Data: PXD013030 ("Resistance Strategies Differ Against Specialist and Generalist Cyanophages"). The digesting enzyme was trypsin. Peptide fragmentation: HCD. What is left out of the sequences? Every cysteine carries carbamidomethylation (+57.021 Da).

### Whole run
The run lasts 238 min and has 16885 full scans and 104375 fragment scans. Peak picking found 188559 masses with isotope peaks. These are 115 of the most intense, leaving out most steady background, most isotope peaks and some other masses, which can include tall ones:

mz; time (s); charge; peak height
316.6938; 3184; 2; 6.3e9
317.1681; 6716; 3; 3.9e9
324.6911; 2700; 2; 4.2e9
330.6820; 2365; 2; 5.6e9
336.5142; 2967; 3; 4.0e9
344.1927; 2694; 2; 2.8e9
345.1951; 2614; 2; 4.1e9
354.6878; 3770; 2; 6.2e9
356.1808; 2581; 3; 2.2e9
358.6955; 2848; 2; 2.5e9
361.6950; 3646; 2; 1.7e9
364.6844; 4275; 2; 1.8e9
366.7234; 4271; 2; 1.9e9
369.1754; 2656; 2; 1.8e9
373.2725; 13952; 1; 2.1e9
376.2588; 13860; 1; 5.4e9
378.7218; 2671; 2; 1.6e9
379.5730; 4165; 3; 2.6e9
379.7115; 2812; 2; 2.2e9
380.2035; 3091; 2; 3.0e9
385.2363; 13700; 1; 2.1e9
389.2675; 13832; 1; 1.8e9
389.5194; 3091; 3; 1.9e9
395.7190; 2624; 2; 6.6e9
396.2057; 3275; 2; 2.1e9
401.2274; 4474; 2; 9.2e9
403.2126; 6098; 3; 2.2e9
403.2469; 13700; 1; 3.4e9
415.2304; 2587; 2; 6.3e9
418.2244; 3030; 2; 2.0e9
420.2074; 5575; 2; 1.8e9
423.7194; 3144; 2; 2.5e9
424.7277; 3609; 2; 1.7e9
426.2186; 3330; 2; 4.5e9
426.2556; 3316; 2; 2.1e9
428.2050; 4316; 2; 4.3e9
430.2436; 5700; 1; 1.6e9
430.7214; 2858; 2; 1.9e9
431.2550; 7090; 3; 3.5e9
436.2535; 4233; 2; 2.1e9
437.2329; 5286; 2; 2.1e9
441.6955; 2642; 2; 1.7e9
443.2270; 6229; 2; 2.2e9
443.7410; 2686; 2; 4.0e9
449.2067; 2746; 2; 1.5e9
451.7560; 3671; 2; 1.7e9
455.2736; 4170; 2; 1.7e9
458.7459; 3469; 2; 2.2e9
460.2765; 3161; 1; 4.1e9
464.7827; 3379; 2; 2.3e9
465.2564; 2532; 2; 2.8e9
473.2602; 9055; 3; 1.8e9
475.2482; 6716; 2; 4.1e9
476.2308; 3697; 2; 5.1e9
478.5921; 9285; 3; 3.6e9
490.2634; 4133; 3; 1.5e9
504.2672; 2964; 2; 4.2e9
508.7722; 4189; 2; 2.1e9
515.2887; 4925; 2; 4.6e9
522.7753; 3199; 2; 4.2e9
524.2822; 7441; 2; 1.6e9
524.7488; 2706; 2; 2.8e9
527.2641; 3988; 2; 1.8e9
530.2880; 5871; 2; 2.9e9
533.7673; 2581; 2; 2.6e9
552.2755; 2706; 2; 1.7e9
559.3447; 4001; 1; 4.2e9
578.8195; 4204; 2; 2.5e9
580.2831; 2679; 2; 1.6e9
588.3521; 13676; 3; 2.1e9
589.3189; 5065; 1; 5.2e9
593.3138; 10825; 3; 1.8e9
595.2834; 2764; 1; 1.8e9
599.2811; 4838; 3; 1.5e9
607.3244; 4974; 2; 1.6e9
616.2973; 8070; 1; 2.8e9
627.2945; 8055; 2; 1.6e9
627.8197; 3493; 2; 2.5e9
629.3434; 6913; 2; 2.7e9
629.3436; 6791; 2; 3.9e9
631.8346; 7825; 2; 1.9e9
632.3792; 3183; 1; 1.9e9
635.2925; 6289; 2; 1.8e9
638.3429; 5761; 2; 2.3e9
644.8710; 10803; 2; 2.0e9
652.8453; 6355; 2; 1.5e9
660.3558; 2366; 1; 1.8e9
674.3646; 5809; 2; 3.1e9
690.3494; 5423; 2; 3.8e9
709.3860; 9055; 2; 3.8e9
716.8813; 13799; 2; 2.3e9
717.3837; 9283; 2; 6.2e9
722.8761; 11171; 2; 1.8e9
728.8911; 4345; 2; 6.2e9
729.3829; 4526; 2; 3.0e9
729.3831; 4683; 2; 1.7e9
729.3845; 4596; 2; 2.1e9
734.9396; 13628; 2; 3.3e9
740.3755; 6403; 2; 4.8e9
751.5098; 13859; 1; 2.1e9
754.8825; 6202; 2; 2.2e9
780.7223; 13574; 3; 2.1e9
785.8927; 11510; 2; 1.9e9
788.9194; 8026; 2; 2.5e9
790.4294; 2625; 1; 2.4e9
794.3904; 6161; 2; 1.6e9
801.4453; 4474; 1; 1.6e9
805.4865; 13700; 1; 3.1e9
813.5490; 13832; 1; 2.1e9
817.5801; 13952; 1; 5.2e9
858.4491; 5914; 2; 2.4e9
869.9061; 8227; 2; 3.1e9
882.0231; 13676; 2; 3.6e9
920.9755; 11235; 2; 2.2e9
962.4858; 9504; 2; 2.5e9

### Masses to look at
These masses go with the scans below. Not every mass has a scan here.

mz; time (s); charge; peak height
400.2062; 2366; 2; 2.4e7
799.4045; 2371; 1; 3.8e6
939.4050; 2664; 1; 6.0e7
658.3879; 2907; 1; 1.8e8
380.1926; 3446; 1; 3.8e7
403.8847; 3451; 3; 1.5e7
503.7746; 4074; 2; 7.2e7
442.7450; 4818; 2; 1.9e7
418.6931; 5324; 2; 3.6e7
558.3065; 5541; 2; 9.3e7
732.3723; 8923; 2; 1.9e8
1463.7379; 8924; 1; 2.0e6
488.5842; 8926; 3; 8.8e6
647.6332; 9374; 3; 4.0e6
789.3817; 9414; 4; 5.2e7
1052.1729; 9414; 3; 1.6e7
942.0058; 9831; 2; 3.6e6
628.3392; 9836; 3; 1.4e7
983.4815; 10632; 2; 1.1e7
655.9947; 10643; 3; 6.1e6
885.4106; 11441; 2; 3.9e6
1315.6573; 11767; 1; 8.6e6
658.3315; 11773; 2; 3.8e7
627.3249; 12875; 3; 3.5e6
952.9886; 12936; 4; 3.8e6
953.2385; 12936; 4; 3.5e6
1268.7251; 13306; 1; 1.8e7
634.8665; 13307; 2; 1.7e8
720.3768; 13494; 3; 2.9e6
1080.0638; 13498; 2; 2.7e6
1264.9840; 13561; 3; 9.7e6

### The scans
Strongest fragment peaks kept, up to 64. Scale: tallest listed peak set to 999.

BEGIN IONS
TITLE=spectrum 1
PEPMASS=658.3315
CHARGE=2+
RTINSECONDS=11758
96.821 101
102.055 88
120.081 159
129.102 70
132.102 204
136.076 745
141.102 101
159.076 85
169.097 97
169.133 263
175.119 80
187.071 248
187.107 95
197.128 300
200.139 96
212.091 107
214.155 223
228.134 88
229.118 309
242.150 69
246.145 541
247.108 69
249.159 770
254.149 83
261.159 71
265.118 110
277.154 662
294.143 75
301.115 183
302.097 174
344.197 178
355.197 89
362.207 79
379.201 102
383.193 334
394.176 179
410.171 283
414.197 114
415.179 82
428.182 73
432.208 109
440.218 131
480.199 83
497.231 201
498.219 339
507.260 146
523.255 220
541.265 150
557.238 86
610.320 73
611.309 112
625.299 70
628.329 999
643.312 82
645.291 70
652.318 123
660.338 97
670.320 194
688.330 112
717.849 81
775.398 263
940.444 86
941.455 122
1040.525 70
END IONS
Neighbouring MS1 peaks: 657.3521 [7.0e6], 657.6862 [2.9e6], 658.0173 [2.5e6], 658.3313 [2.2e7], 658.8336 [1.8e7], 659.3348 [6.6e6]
Ion assignments:
mz,ion
132.102,y1
246.145,y2
432.208,y4
628.329,y6
775.398,y7
277.154,b2
440.218,b3
541.265,b4
688.330,b5
228.134,y2-H2O
229.118,y2-NH3
414.197,y4-H2O
415.179,y4-NH3
610.320,y6-H2O
611.309,y6-NH3
523.255,b4-H2O
670.320,b5-H2O
249.159,a2
660.338,a5
159.076,internal GE-CO
169.133,internal PV-CO
187.071,internal GE
197.128,internal PV
247.108,internal YT-H2O
254.149,internal PVG
265.118,internal YT
301.115,internal GEN
344.197,internal FPV
383.193,internal PVGE
410.171,internal YYT-H2O
428.182,internal YYT
497.231,internal PVGEN
102.055,imm. E
120.081,imm. F
136.076,imm. Y
Peptide: LYYTFPVGENL [99%]

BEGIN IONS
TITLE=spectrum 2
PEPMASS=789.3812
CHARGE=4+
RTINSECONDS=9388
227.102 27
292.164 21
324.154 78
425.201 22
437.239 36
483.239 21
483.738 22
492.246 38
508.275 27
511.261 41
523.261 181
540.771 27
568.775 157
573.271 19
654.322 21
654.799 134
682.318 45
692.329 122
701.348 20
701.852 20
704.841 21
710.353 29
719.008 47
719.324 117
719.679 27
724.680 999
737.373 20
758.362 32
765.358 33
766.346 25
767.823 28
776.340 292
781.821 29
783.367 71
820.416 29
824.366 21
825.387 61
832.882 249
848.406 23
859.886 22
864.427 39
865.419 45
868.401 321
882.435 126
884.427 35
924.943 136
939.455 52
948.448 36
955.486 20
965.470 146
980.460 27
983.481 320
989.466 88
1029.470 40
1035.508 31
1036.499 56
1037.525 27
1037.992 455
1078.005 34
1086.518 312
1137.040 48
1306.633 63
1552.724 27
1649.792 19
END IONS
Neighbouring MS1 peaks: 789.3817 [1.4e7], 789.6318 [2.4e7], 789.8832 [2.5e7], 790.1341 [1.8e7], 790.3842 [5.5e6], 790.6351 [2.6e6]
Ion assignments:
mz,ion
523.261,y4
865.419,y7
511.261,y8++
568.775,y9++
654.799,y11++
719.324,y12++
776.340,y13++
832.882,y14++
868.401,y15++
924.943,y16++
989.466,y17++
1037.992,y18++
692.329,y18+++
1086.518,y19++
724.680,y19+++
1137.040,y20++
758.362,y20+++
292.164,b2
682.318,b5
783.367,b6
882.435,b7
983.481,b8
492.246,b8++
540.771,b9++
1306.633,b11
710.353,b12++
767.823,y13-NH3++
824.366,y14-NH3++
859.886,y15-NH3++
980.460,y17-H2O++
1029.470,y18-NH3++
1078.005,y19-NH3++
765.358,b6-H2O
766.346,b6-NH3
864.427,b7-H2O
965.470,b8-H2O
483.239,b8-H2O++
701.348,b12-H2O++
701.852,b12-NH3++
654.322,a5
955.486,a8
227.102,internal PE
324.154,internal PPE
425.201,internal TPPE
437.239,internal PPEI
508.275,internal PPEIA
483.738,b8-H2O++ iso1
Peptide: YKENFTVTPPEIALNEGDDRINDGQYR [99%]

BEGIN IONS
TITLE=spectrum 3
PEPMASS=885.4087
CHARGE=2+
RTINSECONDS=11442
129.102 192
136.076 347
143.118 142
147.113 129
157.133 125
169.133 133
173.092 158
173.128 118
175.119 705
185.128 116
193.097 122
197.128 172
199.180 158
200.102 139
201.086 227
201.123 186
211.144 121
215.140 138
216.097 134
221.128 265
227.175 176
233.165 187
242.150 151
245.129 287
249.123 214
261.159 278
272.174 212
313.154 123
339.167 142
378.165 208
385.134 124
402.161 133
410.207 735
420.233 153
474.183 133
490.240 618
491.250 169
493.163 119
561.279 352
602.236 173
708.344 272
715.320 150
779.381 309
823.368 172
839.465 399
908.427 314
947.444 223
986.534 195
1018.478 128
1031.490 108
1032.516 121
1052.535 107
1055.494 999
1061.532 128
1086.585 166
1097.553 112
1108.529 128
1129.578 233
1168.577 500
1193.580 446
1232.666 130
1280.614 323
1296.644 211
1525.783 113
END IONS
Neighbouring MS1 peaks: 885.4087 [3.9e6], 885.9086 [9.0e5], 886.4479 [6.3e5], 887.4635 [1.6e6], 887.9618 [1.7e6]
Ion assignments:
mz,ion
175.119,y1
490.240,y3
561.279,y4
708.344,y5
779.381,y6
908.427,y7
1055.494,y8
1168.577,y9
1296.644,y10
201.086,b2
474.183,b5
602.236,b6
715.320,b7
385.134,b4-H2O
173.092,a2
402.161,internal SDAQ
Peptide: AESDAQIFEAFAPW(+31.99)R [90%]

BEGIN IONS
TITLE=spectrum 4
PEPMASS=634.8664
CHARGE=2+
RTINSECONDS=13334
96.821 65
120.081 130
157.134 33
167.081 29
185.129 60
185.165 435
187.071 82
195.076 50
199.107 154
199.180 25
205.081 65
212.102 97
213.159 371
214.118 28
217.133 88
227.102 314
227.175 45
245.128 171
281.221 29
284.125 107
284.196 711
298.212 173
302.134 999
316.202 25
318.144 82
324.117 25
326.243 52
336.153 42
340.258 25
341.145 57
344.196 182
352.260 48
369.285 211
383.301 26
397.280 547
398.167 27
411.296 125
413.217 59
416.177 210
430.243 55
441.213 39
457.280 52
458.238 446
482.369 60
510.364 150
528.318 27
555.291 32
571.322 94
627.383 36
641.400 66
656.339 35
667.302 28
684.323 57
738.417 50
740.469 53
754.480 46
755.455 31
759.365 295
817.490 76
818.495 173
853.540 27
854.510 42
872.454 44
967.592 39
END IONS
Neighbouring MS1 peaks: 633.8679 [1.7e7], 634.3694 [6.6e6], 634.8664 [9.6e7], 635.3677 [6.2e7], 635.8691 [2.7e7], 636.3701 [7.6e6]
Ion assignments:
mz,ion
205.081,y2
302.134,y3
416.177,y4
759.365,y7
872.454,y8
213.159,b2
284.196,b3
397.280,b4
510.364,b5
754.480,b7
967.592,b9
187.071,y2-H2O
284.125,y3-H2O
398.167,y4-H2O
185.165,a2
369.285,a4
482.369,a5
157.134,internal AL-CO
185.129,internal AL
199.107,internal PE-CO
199.180,internal LL-CO
212.102,internal NP
214.118,internal VN
217.133,internal PF-CO
227.102,internal PE
227.175,internal LL
245.128,internal PF
298.212,internal ALL
341.145,internal NPE
344.196,internal PFV
457.280,internal LPFV
458.238,internal PFVN
555.291,internal PFVNP
120.081,imm. F
Peptide: IVALLPFVNPEG [99%]

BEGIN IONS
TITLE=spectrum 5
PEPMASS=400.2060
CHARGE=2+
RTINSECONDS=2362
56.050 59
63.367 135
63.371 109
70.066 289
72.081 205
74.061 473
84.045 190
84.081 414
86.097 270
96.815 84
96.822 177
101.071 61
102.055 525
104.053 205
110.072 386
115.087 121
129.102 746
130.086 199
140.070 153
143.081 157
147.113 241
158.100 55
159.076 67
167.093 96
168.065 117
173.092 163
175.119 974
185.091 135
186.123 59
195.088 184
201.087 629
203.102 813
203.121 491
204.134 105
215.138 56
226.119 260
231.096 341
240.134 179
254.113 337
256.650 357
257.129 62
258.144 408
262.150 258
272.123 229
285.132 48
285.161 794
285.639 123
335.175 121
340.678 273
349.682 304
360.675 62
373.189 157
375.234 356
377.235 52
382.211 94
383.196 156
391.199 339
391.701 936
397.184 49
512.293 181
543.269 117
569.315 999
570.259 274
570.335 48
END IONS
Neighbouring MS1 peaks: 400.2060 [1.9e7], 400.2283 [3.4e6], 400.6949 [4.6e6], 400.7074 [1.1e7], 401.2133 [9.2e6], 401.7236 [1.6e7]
Ion assignments:
mz,ion
175.119,y1
262.150,y2
375.234,y3
512.293,y4
256.650,y4++
569.315,y5
285.161,y5++
349.682,y6++
231.096,b2
340.678,y6-H2O++
74.061,a1
203.102,a2
391.199,precursor-H2O++
167.093,internal GH-CO
195.088,internal GH
84.045,imm. E-H2O
86.097,imm. L/I
102.055,imm. E
110.072,imm. H
Peptide: TEGHLSR [99%]

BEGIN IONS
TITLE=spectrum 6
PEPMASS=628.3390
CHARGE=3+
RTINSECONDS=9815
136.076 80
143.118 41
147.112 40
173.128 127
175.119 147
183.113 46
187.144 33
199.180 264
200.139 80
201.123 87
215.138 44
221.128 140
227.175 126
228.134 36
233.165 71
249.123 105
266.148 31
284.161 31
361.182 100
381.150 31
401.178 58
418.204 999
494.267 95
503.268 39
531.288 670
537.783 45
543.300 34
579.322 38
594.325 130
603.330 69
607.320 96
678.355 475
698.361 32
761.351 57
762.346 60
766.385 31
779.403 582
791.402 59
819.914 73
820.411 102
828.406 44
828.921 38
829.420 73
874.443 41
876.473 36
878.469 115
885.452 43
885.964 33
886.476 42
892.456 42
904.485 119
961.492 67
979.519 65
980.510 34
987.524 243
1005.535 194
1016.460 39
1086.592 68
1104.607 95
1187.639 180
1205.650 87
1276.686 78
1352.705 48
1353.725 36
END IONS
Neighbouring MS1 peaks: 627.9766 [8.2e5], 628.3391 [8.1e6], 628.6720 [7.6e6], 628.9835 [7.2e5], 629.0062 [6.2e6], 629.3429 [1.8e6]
Ion assignments:
mz,ion
175.119,y1
361.182,y3
418.204,y4
531.288,y5
266.148,y5++
678.355,y6
779.403,y7
878.469,y8
979.519,y9
1276.686,y12
828.921,y15++
227.175,b2
607.320,b5
791.402,b7
904.485,b8
1005.535,b9
503.268,b9++
1104.607,b10
1205.650,b11
603.330,b11++
401.178,y4-NH3
819.914,y15-H2O++
820.411,y15-NH3++
886.476,b8-H2O
987.524,b9-H2O
494.267,b9-H2O++
1086.592,b10-H2O
1187.639,b11-H2O
594.325,b11-H2O++
199.180,a2
579.322,a5
173.128,internal SL-CO
183.113,internal SL-H2O
187.144,internal LT-CO
201.123,internal SL
215.138,internal LT
221.128,internal TF-CO
228.134,internal LGG
249.123,internal TF
381.150,internal QDH
829.420,y15++ iso1
Peptide: LLQDHPSLTVTFLGGER [99%]

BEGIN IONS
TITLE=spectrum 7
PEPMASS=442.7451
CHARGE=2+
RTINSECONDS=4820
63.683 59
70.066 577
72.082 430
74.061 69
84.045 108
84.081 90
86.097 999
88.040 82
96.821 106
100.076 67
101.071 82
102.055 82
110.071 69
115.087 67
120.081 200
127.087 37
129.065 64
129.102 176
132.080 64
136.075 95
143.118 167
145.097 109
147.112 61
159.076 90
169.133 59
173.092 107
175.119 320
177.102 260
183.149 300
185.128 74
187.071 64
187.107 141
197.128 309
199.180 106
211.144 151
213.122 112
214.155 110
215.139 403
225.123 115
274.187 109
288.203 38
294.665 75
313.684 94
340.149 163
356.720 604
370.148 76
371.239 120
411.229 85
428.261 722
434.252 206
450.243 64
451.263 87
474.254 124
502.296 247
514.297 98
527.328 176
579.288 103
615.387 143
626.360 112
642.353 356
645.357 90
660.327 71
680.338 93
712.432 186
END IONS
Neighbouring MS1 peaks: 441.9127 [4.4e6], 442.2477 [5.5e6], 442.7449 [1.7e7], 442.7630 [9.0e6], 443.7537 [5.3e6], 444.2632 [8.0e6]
Ion assignments:
mz,ion
175.119,y1
274.187,y2
371.239,y3
428.261,y4
527.328,y5
642.353,y6
225.123,b2-H2O
340.149,b3-H2O
102.055,a1
215.139,a2
169.133,internal PV-CO
197.128,internal PV
70.066,imm. P
72.082,imm. V
84.045,imm. E-H2O
86.097,imm. L/I
88.040,imm. D
Peptide: EIDVGPVR [99%]

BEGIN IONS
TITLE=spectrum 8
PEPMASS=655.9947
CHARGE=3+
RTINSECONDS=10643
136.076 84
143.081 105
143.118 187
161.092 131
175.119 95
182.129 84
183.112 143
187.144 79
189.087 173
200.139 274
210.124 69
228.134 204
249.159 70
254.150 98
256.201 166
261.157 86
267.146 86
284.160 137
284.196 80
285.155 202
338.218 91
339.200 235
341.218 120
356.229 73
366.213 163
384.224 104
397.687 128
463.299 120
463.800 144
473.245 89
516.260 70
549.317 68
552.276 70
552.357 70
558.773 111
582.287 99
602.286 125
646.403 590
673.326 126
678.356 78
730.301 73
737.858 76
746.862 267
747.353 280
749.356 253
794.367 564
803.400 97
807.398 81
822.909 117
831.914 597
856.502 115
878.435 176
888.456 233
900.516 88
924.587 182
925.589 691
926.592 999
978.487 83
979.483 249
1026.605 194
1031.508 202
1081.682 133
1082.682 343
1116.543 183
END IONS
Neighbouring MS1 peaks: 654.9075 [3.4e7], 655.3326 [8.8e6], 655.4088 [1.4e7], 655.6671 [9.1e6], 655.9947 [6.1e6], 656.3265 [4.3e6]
Ion assignments:
mz,ion
582.287,y5
794.367,y7
397.687,y7++
978.487,y9
730.301,b7-NH3
136.076,imm. Y
Peptide: LANADDFIQALPDGYNTK [60%]

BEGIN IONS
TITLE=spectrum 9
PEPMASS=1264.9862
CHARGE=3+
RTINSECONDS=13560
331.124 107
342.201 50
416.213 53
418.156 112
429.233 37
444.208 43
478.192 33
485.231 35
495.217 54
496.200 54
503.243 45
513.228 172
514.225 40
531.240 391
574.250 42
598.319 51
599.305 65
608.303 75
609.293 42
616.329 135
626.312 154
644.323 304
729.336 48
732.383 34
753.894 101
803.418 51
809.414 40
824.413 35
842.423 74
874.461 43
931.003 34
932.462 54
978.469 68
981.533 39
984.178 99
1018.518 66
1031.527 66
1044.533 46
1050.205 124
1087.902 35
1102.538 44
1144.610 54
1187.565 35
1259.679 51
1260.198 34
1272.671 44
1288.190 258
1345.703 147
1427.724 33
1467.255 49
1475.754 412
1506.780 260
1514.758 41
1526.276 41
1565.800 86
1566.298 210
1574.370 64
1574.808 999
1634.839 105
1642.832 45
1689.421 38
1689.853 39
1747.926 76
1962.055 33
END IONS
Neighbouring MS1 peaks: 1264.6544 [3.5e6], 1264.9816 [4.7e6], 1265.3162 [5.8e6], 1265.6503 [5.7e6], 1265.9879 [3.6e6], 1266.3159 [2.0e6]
Ion assignments:
mz,ion
732.383,y6
803.418,y7
932.462,y8
1031.527,y9
1144.610,y10
1272.671,y11
1506.780,y13
753.894,y13++
1634.839,y14
1747.926,y15
874.461,y15++
931.003,y16++
1962.055,y17
981.533,y17++
1259.679,y22++
1288.190,y23++
1345.703,y24++
1475.754,y26++
1526.276,y27++
1574.808,y28++
416.213,b4
531.240,b5
644.323,b6
842.423,b8
1102.538,b10
1566.298,b29++
809.414,y14-NH3++
1565.800,y28-H2O++
513.228,b5-H2O
626.312,b6-H2O
824.413,b8-H2O
503.243,a5
616.329,a6
331.124,internal SQD
342.201,internal IVE
418.156,internal SSQD
444.208,internal SQDI
574.250,internal PTPYN(+0.98)
Peptide: LSSQDIPTPYN(+0.98)GSLENLTIIQPHQIVEAAQQMVR picked at isotope +1 [90%]

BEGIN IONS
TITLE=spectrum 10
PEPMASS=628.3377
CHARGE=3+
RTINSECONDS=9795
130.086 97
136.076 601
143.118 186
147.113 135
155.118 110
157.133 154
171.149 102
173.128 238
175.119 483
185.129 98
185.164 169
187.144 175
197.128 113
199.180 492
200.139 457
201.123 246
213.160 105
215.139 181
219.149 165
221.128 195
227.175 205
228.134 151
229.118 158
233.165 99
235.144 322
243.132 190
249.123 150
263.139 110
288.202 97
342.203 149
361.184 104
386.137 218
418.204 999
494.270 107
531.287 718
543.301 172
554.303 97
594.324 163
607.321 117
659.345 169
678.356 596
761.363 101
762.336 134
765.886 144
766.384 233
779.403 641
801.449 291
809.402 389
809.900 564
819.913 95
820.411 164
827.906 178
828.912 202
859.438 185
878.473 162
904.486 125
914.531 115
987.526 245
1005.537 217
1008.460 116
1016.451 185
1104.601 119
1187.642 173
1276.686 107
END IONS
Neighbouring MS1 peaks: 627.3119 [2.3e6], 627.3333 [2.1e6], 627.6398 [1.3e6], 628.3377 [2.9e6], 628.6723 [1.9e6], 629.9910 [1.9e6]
Same precursor as scan 6 and at about the same time. The peaks in common include that scan's y3, y4, y5, y6, y7, y8, y12 and y15++.
Ion assignments:
mz,ion
175.119,y1
361.184,y3
418.204,y4
531.287,y5
678.356,y6
779.403,y7
878.473,y8
1276.686,y12
828.912,y15++
227.175,b2
607.321,b5
904.486,b8
1005.537,b9
1104.601,b10
819.913,y15-H2O++
820.411,y15-NH3++
987.526,b9-H2O
494.270,b9-H2O++
1187.642,b11-H2O
594.324,b11-H2O++
199.180,a2
173.128,internal SL-CO
187.144,internal LT-CO
197.128,internal LT-H2O
201.123,internal SL
215.139,internal LT
221.128,internal TF-CO
228.134,internal LGG
249.123,internal TF
Peptide: LLQDHPSLTVTFLGGER [99%]

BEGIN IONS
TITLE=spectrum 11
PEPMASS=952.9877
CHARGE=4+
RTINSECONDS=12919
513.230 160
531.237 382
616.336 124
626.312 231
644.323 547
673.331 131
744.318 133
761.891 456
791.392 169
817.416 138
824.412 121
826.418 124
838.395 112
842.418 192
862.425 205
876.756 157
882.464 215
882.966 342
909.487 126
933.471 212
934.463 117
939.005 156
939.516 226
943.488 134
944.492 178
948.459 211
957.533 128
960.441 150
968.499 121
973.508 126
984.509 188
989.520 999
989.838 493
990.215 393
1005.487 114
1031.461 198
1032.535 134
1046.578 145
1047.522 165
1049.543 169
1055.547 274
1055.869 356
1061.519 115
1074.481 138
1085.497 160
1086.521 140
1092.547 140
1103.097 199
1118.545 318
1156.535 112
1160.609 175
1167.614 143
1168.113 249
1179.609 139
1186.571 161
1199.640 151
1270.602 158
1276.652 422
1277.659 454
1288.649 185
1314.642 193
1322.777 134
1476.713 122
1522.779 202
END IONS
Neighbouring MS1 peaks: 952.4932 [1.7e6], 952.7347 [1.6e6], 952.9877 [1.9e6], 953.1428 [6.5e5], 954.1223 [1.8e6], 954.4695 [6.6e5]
Ion assignments:
mz,ion
948.459,y8
1047.522,y9
1160.609,y10
1522.779,y13
761.891,y13++
882.464,y15++
939.005,y16++
989.520,y17++
1103.097,y19++
1167.614,y20++
1055.547,y28+++
531.237,b5
644.323,b6
842.418,b8
817.416,y14-NH3++
957.533,y17-CH4SO++
513.230,b5-H2O
626.312,b6-H2O
824.412,b8-H2O
882.966,y15++ iso1
1168.113,y20++ iso1
Peptide: LSSQDIPTPYN(+0.98)GSLENLTIIQPHQIVEAAQQM(+15.99)VR picked at isotope +1 [80%] or LSSQDIPTPYNGSLENLTIIQPHQIVEAAQQM(+15.99)VR picked at isotope +2 [10%]

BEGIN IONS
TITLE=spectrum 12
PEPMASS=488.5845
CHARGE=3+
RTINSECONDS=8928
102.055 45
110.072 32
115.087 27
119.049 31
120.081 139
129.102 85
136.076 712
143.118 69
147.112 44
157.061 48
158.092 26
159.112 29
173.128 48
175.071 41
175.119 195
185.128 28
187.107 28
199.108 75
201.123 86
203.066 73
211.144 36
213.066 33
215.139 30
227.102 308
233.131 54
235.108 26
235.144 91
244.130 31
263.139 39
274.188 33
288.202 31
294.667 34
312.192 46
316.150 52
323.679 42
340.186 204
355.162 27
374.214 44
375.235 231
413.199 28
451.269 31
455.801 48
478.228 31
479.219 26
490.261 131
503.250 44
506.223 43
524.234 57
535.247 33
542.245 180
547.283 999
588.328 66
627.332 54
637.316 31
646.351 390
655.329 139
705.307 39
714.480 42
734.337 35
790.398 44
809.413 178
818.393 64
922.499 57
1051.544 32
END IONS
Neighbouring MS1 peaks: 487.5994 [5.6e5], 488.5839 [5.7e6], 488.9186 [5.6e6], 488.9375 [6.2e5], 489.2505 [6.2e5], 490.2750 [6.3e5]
Ion assignments:
mz,ion
175.119,y1
274.188,y2
375.235,y3
490.261,y4
547.283,y5
646.351,y6
323.679,y6++
809.413,y7
922.499,y8
1051.544,y9
203.066,b2
316.150,b3
413.199,b4
542.245,b5
655.329,b6
818.393,b7
158.092,y1-NH3
524.234,b5-H2O
637.316,b6-H2O
175.071,a2
627.332,a6
790.398,a7
173.128,internal TV-CO
199.108,internal PE-CO
201.123,internal TV
211.144,internal LP
227.102,internal PE
235.144,internal YV-CO
263.139,internal YV
340.186,internal LPE
503.250,internal PEIY
102.055,imm. E
136.076,imm. Y
Peptide: SDLPEIYVGDTVR [99%]

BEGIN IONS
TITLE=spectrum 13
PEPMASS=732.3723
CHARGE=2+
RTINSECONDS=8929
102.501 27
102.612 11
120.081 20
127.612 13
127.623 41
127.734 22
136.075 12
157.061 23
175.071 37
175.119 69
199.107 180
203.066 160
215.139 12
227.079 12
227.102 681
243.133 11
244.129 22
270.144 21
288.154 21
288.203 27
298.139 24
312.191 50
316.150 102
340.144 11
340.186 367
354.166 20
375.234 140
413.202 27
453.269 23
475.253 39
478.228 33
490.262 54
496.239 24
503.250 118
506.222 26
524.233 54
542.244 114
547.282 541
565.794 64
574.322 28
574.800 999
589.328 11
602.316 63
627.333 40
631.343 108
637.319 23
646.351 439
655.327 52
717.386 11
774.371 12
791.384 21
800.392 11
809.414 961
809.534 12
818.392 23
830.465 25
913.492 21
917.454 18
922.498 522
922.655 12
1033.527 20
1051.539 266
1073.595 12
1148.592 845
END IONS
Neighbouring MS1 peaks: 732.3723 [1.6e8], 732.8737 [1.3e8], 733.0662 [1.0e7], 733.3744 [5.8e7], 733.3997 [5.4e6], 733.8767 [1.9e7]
Same neutral mass as scan 12, in a different charge state and at about the same time. Shared peaks include scan 12's y1, y3, y4, y5, y6, y7, y8 and y9.
Ion assignments:
mz,ion
175.119,y1
375.234,y3
490.262,y4
547.282,y5
646.351,y6
809.414,y7
922.498,y8
1051.539,y9
1148.592,y10
574.800,y10++
631.343,y11++
203.066,b2
316.150,b3
413.202,b4
542.244,b5
655.327,b6
818.392,b7
917.454,b8
1033.527,y9-H2O
565.794,y10-H2O++
298.139,b3-H2O
524.233,b5-H2O
637.319,b6-H2O
175.071,a2
288.154,a3
627.333,a6
199.107,internal PE-CO
215.139,internal EI-CO
227.102,internal PE
243.133,internal EI
340.186,internal LPE
453.269,internal LPEI
503.250,internal PEIY
602.316,internal PEIYV
136.075,imm. Y
Peptide: SDLPEIYVGDTVR [99%]

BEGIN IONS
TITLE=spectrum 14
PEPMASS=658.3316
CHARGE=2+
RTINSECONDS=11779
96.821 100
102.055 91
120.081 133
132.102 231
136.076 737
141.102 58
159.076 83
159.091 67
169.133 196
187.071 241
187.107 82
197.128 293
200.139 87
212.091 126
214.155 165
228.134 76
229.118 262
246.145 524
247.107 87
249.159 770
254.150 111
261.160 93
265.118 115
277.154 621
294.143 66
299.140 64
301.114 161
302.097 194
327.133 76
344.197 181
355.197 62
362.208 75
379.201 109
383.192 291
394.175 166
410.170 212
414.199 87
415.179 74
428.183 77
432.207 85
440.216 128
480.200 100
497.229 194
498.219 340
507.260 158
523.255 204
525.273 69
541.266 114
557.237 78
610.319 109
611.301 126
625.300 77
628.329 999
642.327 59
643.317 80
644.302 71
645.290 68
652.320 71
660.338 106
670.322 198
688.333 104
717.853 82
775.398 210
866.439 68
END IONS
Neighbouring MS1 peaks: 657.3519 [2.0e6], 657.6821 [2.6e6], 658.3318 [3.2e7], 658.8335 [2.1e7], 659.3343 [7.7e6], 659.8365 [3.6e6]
The same precursor as scan 1 and at about the same time. Shared peaks include scan 1's b3, b4, b5, y1, y2, y4, y6 and y7.
Ion assignments:
mz,ion
132.102,y1
246.145,y2
432.207,y4
628.329,y6
775.398,y7
277.154,b2
440.216,b3
541.266,b4
688.333,b5
228.134,y2-H2O
229.118,y2-NH3
414.199,y4-H2O
415.179,y4-NH3
610.319,y6-H2O
611.301,y6-NH3
523.255,b4-H2O
670.322,b5-H2O
866.439,b7-H2O
249.159,a2
660.338,a5
159.076,internal GE-CO
169.133,internal PV-CO
187.071,internal GE
197.128,internal PV
247.107,internal YT-H2O
254.150,internal PVG
265.118,internal YT
299.140,internal YY-CO
301.114,internal GEN
327.133,internal YY
344.197,internal FPV
383.192,internal PVGE
410.170,internal YYT-H2O
428.183,internal YYT
102.055,imm. E
120.081,imm. F
136.076,imm. Y
Peptide: LYYTFPVGENL [99%]

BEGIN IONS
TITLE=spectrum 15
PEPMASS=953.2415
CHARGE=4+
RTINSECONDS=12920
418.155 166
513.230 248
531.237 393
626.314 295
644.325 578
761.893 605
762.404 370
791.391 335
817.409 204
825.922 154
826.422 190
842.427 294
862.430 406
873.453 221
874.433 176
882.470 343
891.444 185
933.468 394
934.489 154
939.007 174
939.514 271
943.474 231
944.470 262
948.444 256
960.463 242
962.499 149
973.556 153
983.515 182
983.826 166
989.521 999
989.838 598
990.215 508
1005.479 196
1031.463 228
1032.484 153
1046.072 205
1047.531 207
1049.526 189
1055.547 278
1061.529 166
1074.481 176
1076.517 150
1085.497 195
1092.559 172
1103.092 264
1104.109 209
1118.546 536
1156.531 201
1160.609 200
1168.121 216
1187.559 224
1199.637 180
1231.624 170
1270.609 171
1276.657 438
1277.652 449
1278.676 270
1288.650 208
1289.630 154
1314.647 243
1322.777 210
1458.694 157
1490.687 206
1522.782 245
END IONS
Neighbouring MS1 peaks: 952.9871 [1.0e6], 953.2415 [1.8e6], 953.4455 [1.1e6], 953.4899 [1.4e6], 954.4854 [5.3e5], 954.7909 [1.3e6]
Ion assignments:
mz,ion
948.444,y8
1047.531,y9
1160.609,y10
1522.782,y13
761.893,y13++
825.922,y14++
882.470,y15++
939.007,y16++
989.521,y17++
1046.072,y18++
1103.092,y19++
531.237,b5
644.325,b6
842.427,b8
817.409,y14-NH3++
873.453,y15-H2O++
513.230,b5-H2O
626.314,b6-H2O
418.155,internal SSQD
826.422,y14++ iso1
939.514,y16++ iso1
Peptide: LSSQDIPTPYNGSLENLTIIQPHQIVEAAQQM(+15.99)VR picked at isotope +3 [70%] or LSSQDIPTPYN(+0.98)GSLENLTIIQPHQIVEAAQQM(+15.99)VR picked at isotope +2 [20%]

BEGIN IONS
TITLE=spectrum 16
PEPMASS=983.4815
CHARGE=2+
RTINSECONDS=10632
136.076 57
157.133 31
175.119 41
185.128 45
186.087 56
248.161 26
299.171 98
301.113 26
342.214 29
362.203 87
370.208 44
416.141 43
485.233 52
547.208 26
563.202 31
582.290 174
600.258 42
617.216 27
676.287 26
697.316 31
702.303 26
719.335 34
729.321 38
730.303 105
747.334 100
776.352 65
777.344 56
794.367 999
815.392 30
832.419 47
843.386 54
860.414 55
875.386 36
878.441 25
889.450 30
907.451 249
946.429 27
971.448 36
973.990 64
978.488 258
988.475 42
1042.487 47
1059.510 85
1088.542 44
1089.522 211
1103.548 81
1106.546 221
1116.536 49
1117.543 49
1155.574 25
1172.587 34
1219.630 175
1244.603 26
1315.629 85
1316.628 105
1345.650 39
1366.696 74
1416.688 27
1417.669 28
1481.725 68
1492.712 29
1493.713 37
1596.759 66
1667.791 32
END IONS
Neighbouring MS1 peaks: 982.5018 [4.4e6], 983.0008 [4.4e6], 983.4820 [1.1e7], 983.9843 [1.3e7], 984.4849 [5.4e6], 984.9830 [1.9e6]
Ion assignments:
mz,ion
248.161,y2
362.203,y3
582.290,y5
697.316,y6
794.367,y7
907.451,y8
978.488,y9
1106.546,y10
1219.630,y11
1366.696,y12
1481.725,y13
1596.759,y14
1667.791,y15
185.128,b2
299.171,b3
370.208,b4
485.233,b5
600.258,b6
747.334,b7
860.414,b8
988.475,b9
1059.510,b10
1172.587,b11
776.352,y7-H2O
777.344,y7-NH3
1088.542,y10-H2O
1089.522,y10-NH3
729.321,b7-H2O
730.303,b7-NH3
843.386,b8-NH3
971.448,b9-NH3
1042.487,b10-NH3
1155.574,b11-NH3
157.133,a2
342.214,a4
719.335,a7
832.419,a8
186.087,internal AN
301.113,internal NAD
416.141,internal NADD
136.076,imm. Y
Peptide: LANADDFIQALPDGYNTK [99%]
Further peaks fit a co-eluting peptide: STIGLFTQHTAEEFNIR, charge 2, m/z 982.50; its peaks: y1 175.119, y7 878.441, y9 1116.536, y10 1244.603, y11 1345.650, y12 1492.712

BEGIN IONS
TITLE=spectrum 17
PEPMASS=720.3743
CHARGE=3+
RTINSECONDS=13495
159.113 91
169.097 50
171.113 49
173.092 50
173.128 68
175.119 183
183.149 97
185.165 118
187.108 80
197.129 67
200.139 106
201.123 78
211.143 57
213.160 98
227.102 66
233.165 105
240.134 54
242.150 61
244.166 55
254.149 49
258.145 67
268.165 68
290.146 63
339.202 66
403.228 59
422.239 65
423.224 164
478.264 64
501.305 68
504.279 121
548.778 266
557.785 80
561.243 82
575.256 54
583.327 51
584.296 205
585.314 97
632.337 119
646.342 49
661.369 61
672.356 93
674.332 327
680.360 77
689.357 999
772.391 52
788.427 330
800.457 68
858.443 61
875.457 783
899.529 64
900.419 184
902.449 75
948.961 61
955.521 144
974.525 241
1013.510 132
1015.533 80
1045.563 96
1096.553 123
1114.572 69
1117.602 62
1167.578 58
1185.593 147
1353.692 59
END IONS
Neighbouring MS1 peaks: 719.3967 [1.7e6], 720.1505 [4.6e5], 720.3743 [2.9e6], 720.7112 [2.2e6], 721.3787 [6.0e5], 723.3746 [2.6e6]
Ion assignments:
mz,ion
175.119,y1
290.146,y2
403.228,y3
504.279,y4
632.337,y5
689.357,y6
788.427,y7
875.457,y8
974.525,y9
1045.563,y10
254.149,b3
561.243,b5
674.332,b6
900.419,b8
1013.510,b9
1114.572,b10
1185.593,b11
858.443,y8-NH3
1096.553,b10-H2O
1167.578,b11-H2O
1353.692,b13-H2O
646.342,a6
159.113,internal VS-CO
169.097,internal VS-H2O
171.113,internal AV
173.092,internal TA
183.149,internal IP-CO
187.108,internal VS
211.143,internal IP
227.102,internal PE
240.134,internal AVS-H2O
258.145,internal AVS
Peptide: VGPFCIPELTAVSVGQTLDR [99%]

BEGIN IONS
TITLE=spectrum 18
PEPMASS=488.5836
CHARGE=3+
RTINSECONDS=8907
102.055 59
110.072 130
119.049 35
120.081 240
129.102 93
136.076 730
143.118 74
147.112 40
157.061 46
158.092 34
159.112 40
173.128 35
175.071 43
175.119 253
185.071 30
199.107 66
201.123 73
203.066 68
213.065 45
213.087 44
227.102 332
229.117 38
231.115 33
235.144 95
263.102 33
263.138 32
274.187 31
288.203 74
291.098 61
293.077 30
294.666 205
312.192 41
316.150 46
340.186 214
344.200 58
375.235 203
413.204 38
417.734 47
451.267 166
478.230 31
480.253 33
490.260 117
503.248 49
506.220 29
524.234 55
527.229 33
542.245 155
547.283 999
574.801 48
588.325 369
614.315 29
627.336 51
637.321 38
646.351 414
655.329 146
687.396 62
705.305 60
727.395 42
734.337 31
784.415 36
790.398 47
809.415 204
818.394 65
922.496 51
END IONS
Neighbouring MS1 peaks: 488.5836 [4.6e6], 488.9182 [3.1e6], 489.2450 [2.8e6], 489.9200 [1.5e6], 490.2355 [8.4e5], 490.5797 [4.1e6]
The same neutral mass as scan 13, in a different charge state and at about the same time. Shared peaks include scan 13's y1, y3, y4, y5, y6, y7, y8 and y10++.
Ion assignments:
mz,ion
175.119,y1
274.187,y2
375.235,y3
490.260,y4
547.283,y5
646.351,y6
809.415,y7
922.496,y8
574.801,y10++
203.066,b2
316.150,b3
413.204,b4
542.245,b5
655.329,b6
818.394,b7
158.092,y1-NH3
524.234,b5-H2O
637.321,b6-H2O
175.071,a2
627.336,a6
790.398,a7
173.128,internal TV-CO
199.107,internal PE-CO
201.123,internal TV
227.102,internal PE
229.117,internal DL
235.144,internal YV-CO
263.138,internal YV
340.186,internal LPE
503.248,internal PEIY
102.055,imm. E
136.076,imm. Y
Peptide: SDLPEIYVGDTVR [99%]

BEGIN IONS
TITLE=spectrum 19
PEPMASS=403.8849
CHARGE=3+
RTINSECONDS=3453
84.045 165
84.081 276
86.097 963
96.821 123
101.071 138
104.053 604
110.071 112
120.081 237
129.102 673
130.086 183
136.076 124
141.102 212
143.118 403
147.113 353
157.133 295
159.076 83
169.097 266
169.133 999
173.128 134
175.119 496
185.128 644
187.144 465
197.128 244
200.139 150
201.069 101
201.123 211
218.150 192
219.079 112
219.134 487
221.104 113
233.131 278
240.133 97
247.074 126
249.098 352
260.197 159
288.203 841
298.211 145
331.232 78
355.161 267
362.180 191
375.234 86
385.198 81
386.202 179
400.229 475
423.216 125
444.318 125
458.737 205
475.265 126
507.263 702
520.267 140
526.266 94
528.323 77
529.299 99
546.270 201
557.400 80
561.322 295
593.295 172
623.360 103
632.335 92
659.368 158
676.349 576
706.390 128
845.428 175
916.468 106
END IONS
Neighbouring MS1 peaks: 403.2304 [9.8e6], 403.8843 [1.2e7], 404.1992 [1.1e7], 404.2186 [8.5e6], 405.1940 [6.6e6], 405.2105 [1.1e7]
Ion assignments:
mz,ion
175.119,y1
400.229,y4
528.323,y5
659.368,y6
845.428,y8
423.216,y8++
916.468,y9
458.737,y9++
507.263,y10++
197.128,b2
169.133,a2
240.133,internal PAA
355.161,internal PAAD
84.081,imm. K-NH3
104.053,imm. M
Peptide: PVPAADMKPGAR [99%]

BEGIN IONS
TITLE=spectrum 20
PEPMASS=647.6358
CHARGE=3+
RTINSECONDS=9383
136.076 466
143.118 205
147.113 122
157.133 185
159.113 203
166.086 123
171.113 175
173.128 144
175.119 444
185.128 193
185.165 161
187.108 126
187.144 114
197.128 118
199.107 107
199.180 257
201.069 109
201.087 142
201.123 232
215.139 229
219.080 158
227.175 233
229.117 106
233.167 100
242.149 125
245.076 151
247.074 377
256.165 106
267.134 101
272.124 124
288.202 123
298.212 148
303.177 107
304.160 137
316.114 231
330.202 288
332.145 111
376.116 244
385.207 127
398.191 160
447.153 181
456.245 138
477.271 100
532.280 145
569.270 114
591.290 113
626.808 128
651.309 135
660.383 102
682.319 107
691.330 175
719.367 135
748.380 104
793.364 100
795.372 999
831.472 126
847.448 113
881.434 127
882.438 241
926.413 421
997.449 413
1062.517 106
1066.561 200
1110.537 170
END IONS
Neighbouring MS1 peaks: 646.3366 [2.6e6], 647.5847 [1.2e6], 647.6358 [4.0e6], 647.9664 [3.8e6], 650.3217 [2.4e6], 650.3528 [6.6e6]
Ion assignments:
mz,ion
175.119,y1
303.177,y2
795.372,y6
398.191,y6++
926.413,y7
997.449,y8
1110.537,y9
591.290,y10++
626.808,y11++
691.330,y12++
247.074,b2
376.116,b3
447.153,b4
682.319,y12-H2O++
219.080,a2
256.165,internal AAL
272.124,internal EAA
316.114,internal DEA
385.207,internal AIEA
Peptide: MDEAIEAALAMPEHEQR [99%]

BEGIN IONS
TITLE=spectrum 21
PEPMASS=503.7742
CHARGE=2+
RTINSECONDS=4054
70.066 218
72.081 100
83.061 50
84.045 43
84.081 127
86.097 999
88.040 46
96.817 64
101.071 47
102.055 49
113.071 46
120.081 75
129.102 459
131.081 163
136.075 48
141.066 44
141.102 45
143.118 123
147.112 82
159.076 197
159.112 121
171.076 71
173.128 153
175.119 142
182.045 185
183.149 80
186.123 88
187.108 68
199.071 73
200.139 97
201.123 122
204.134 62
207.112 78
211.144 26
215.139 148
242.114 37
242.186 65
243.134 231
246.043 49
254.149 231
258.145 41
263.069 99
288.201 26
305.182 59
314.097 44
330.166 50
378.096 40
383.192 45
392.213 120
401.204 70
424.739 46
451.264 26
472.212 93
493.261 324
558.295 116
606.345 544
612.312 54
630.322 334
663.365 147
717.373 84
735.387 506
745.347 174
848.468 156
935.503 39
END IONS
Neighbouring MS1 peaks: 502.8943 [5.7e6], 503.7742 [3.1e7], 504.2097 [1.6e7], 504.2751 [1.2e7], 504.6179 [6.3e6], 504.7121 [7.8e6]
Ion assignments:
mz,ion
147.112,y1
204.134,y2
305.182,y3
392.213,y4
493.261,y5
606.345,y6
735.387,y7
848.468,y8
424.739,y8++
935.503,y9
159.076,b2
401.204,b4
129.102,y1-H2O
186.123,y2-H2O
187.108,y2-NH3
717.373,y7-H2O
141.066,b2-H2O
254.149,b3-H2O
383.192,b4-H2O
131.081,a2
173.128,internal SL-CO
201.123,internal SL
215.139,internal IT
243.134,internal LE
330.166,internal SLE
84.045,imm. E-H2O
84.081,imm. K-NH3
86.097,imm. L/I
102.055,imm. E
Peptide: ASLEITSTGK [99%]

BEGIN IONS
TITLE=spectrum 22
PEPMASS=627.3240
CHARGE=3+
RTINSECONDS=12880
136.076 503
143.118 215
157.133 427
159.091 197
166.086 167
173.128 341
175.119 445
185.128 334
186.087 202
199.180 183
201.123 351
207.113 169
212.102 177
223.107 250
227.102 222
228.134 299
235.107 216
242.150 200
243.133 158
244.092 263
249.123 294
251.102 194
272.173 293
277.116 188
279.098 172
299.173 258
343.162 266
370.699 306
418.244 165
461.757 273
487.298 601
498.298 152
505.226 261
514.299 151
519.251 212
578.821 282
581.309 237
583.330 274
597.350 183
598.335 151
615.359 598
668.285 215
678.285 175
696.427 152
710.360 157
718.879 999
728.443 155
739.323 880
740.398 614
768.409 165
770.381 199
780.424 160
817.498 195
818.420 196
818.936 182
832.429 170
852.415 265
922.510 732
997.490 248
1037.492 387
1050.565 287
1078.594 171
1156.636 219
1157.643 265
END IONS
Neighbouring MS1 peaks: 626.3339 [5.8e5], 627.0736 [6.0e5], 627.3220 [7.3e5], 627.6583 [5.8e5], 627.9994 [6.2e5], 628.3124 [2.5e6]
Ion assignments:
mz,ion
175.119,y1
272.173,y2
514.299,y4
740.398,y6
370.699,y6++
997.490,y9
818.936,y14++
244.092,b2
343.162,b3
770.381,b6
159.091,imm. W
Peptide: DQVLQWLAADPELEPR [99%]

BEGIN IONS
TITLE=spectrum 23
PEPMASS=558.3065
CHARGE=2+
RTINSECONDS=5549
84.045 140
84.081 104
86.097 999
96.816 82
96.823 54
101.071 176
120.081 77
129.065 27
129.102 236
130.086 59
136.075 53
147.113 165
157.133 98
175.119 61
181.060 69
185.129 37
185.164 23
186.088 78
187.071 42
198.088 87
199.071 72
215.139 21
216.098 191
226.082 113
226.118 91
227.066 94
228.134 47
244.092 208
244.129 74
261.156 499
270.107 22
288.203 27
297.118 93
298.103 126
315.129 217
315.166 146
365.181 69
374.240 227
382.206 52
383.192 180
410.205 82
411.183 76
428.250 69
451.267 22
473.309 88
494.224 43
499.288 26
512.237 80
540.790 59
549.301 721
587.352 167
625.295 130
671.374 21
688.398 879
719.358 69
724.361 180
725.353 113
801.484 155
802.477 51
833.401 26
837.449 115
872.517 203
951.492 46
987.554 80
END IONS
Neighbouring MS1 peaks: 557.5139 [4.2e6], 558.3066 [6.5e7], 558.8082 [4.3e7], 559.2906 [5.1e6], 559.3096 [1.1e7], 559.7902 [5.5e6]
Ion assignments:
mz,ion
147.113,y1
261.156,y2
374.240,y3
473.309,y4
587.352,y5
688.398,y6
801.484,y7
872.517,y8
987.554,y9
244.092,b2
315.129,b3
129.102,y1-H2O
130.086,y1-NH3
244.129,y2-NH3
671.374,y6-NH3
428.250,y8-NH3++
226.082,b2-H2O
227.066,b2-NH3
297.118,b3-H2O
298.103,b3-NH3
410.205,b4-H2O
411.183,b4-NH3
512.237,b5-NH3
625.295,b6-H2O
724.361,b7-H2O
725.353,b7-NH3
837.449,b8-H2O
951.492,b9-H2O
101.071,a1
216.098,a2
549.301,precursor-H2O++
157.133,internal AI-CO
185.129,internal AI
187.071,internal DA
215.139,internal IT
228.134,internal IN
315.166,internal TNV
84.045,imm. Q-NH3
84.081,imm. K-NH3
86.097,imm. L/I
Peptide: QDAITNVINK [99%]

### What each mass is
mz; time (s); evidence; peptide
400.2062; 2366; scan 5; TEGHLSR
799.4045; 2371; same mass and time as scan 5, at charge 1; TEGHLSR
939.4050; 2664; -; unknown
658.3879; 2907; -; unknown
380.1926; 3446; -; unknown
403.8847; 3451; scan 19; PVPAADMKPGAR
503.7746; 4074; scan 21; ASLEITSTGK
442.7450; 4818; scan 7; EIDVGPVR
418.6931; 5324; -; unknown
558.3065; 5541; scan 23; QDAITNVINK
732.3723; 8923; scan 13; SDLPEIYVGDTVR
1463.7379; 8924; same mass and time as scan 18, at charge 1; SDLPEIYVGDTVR
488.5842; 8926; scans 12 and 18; SDLPEIYVGDTVR
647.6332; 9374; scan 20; MDEAIEAALAMPEHEQR
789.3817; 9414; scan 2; YKENFTVTPPEIALNEGDDRINDGQYR
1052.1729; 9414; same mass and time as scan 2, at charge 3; YKENFTVTPPEIALNEGDDRINDGQYR
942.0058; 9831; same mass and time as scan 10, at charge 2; LLQDHPSLTVTFLGGER
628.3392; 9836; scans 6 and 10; LLQDHPSLTVTFLGGER
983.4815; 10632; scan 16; LANADDFIQALPDGYNTK
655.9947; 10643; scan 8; LANADDFIQALPDGYNTK (uncertain)
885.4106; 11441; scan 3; AESDAQIFEAFAPW(+31.99)R
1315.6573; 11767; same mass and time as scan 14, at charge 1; LYYTFPVGENL
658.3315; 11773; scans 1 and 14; LYYTFPVGENL
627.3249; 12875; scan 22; DQVLQWLAADPELEPR
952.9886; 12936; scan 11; LSSQDIPTPYN(+0.98)GSLENLTIIQPHQIVEAAQQM(+15.99)VR picked at isotope +1 (uncertain)
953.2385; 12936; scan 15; LSSQDIPTPYNGSLENLTIIQPHQIVEAAQQM(+15.99)VR picked at isotope +3 (uncertain)
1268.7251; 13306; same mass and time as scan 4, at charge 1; IVALLPFVNPEG
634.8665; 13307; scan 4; IVALLPFVNPEG
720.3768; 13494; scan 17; VGPFCIPELTAVSVGQTLDR
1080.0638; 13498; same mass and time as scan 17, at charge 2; VGPFCIPELTAVSVGQTLDR
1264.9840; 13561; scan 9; LSSQDIPTPYN(+0.98)GSLENLTIIQPHQIVEAAQQMVR picked at isotope +1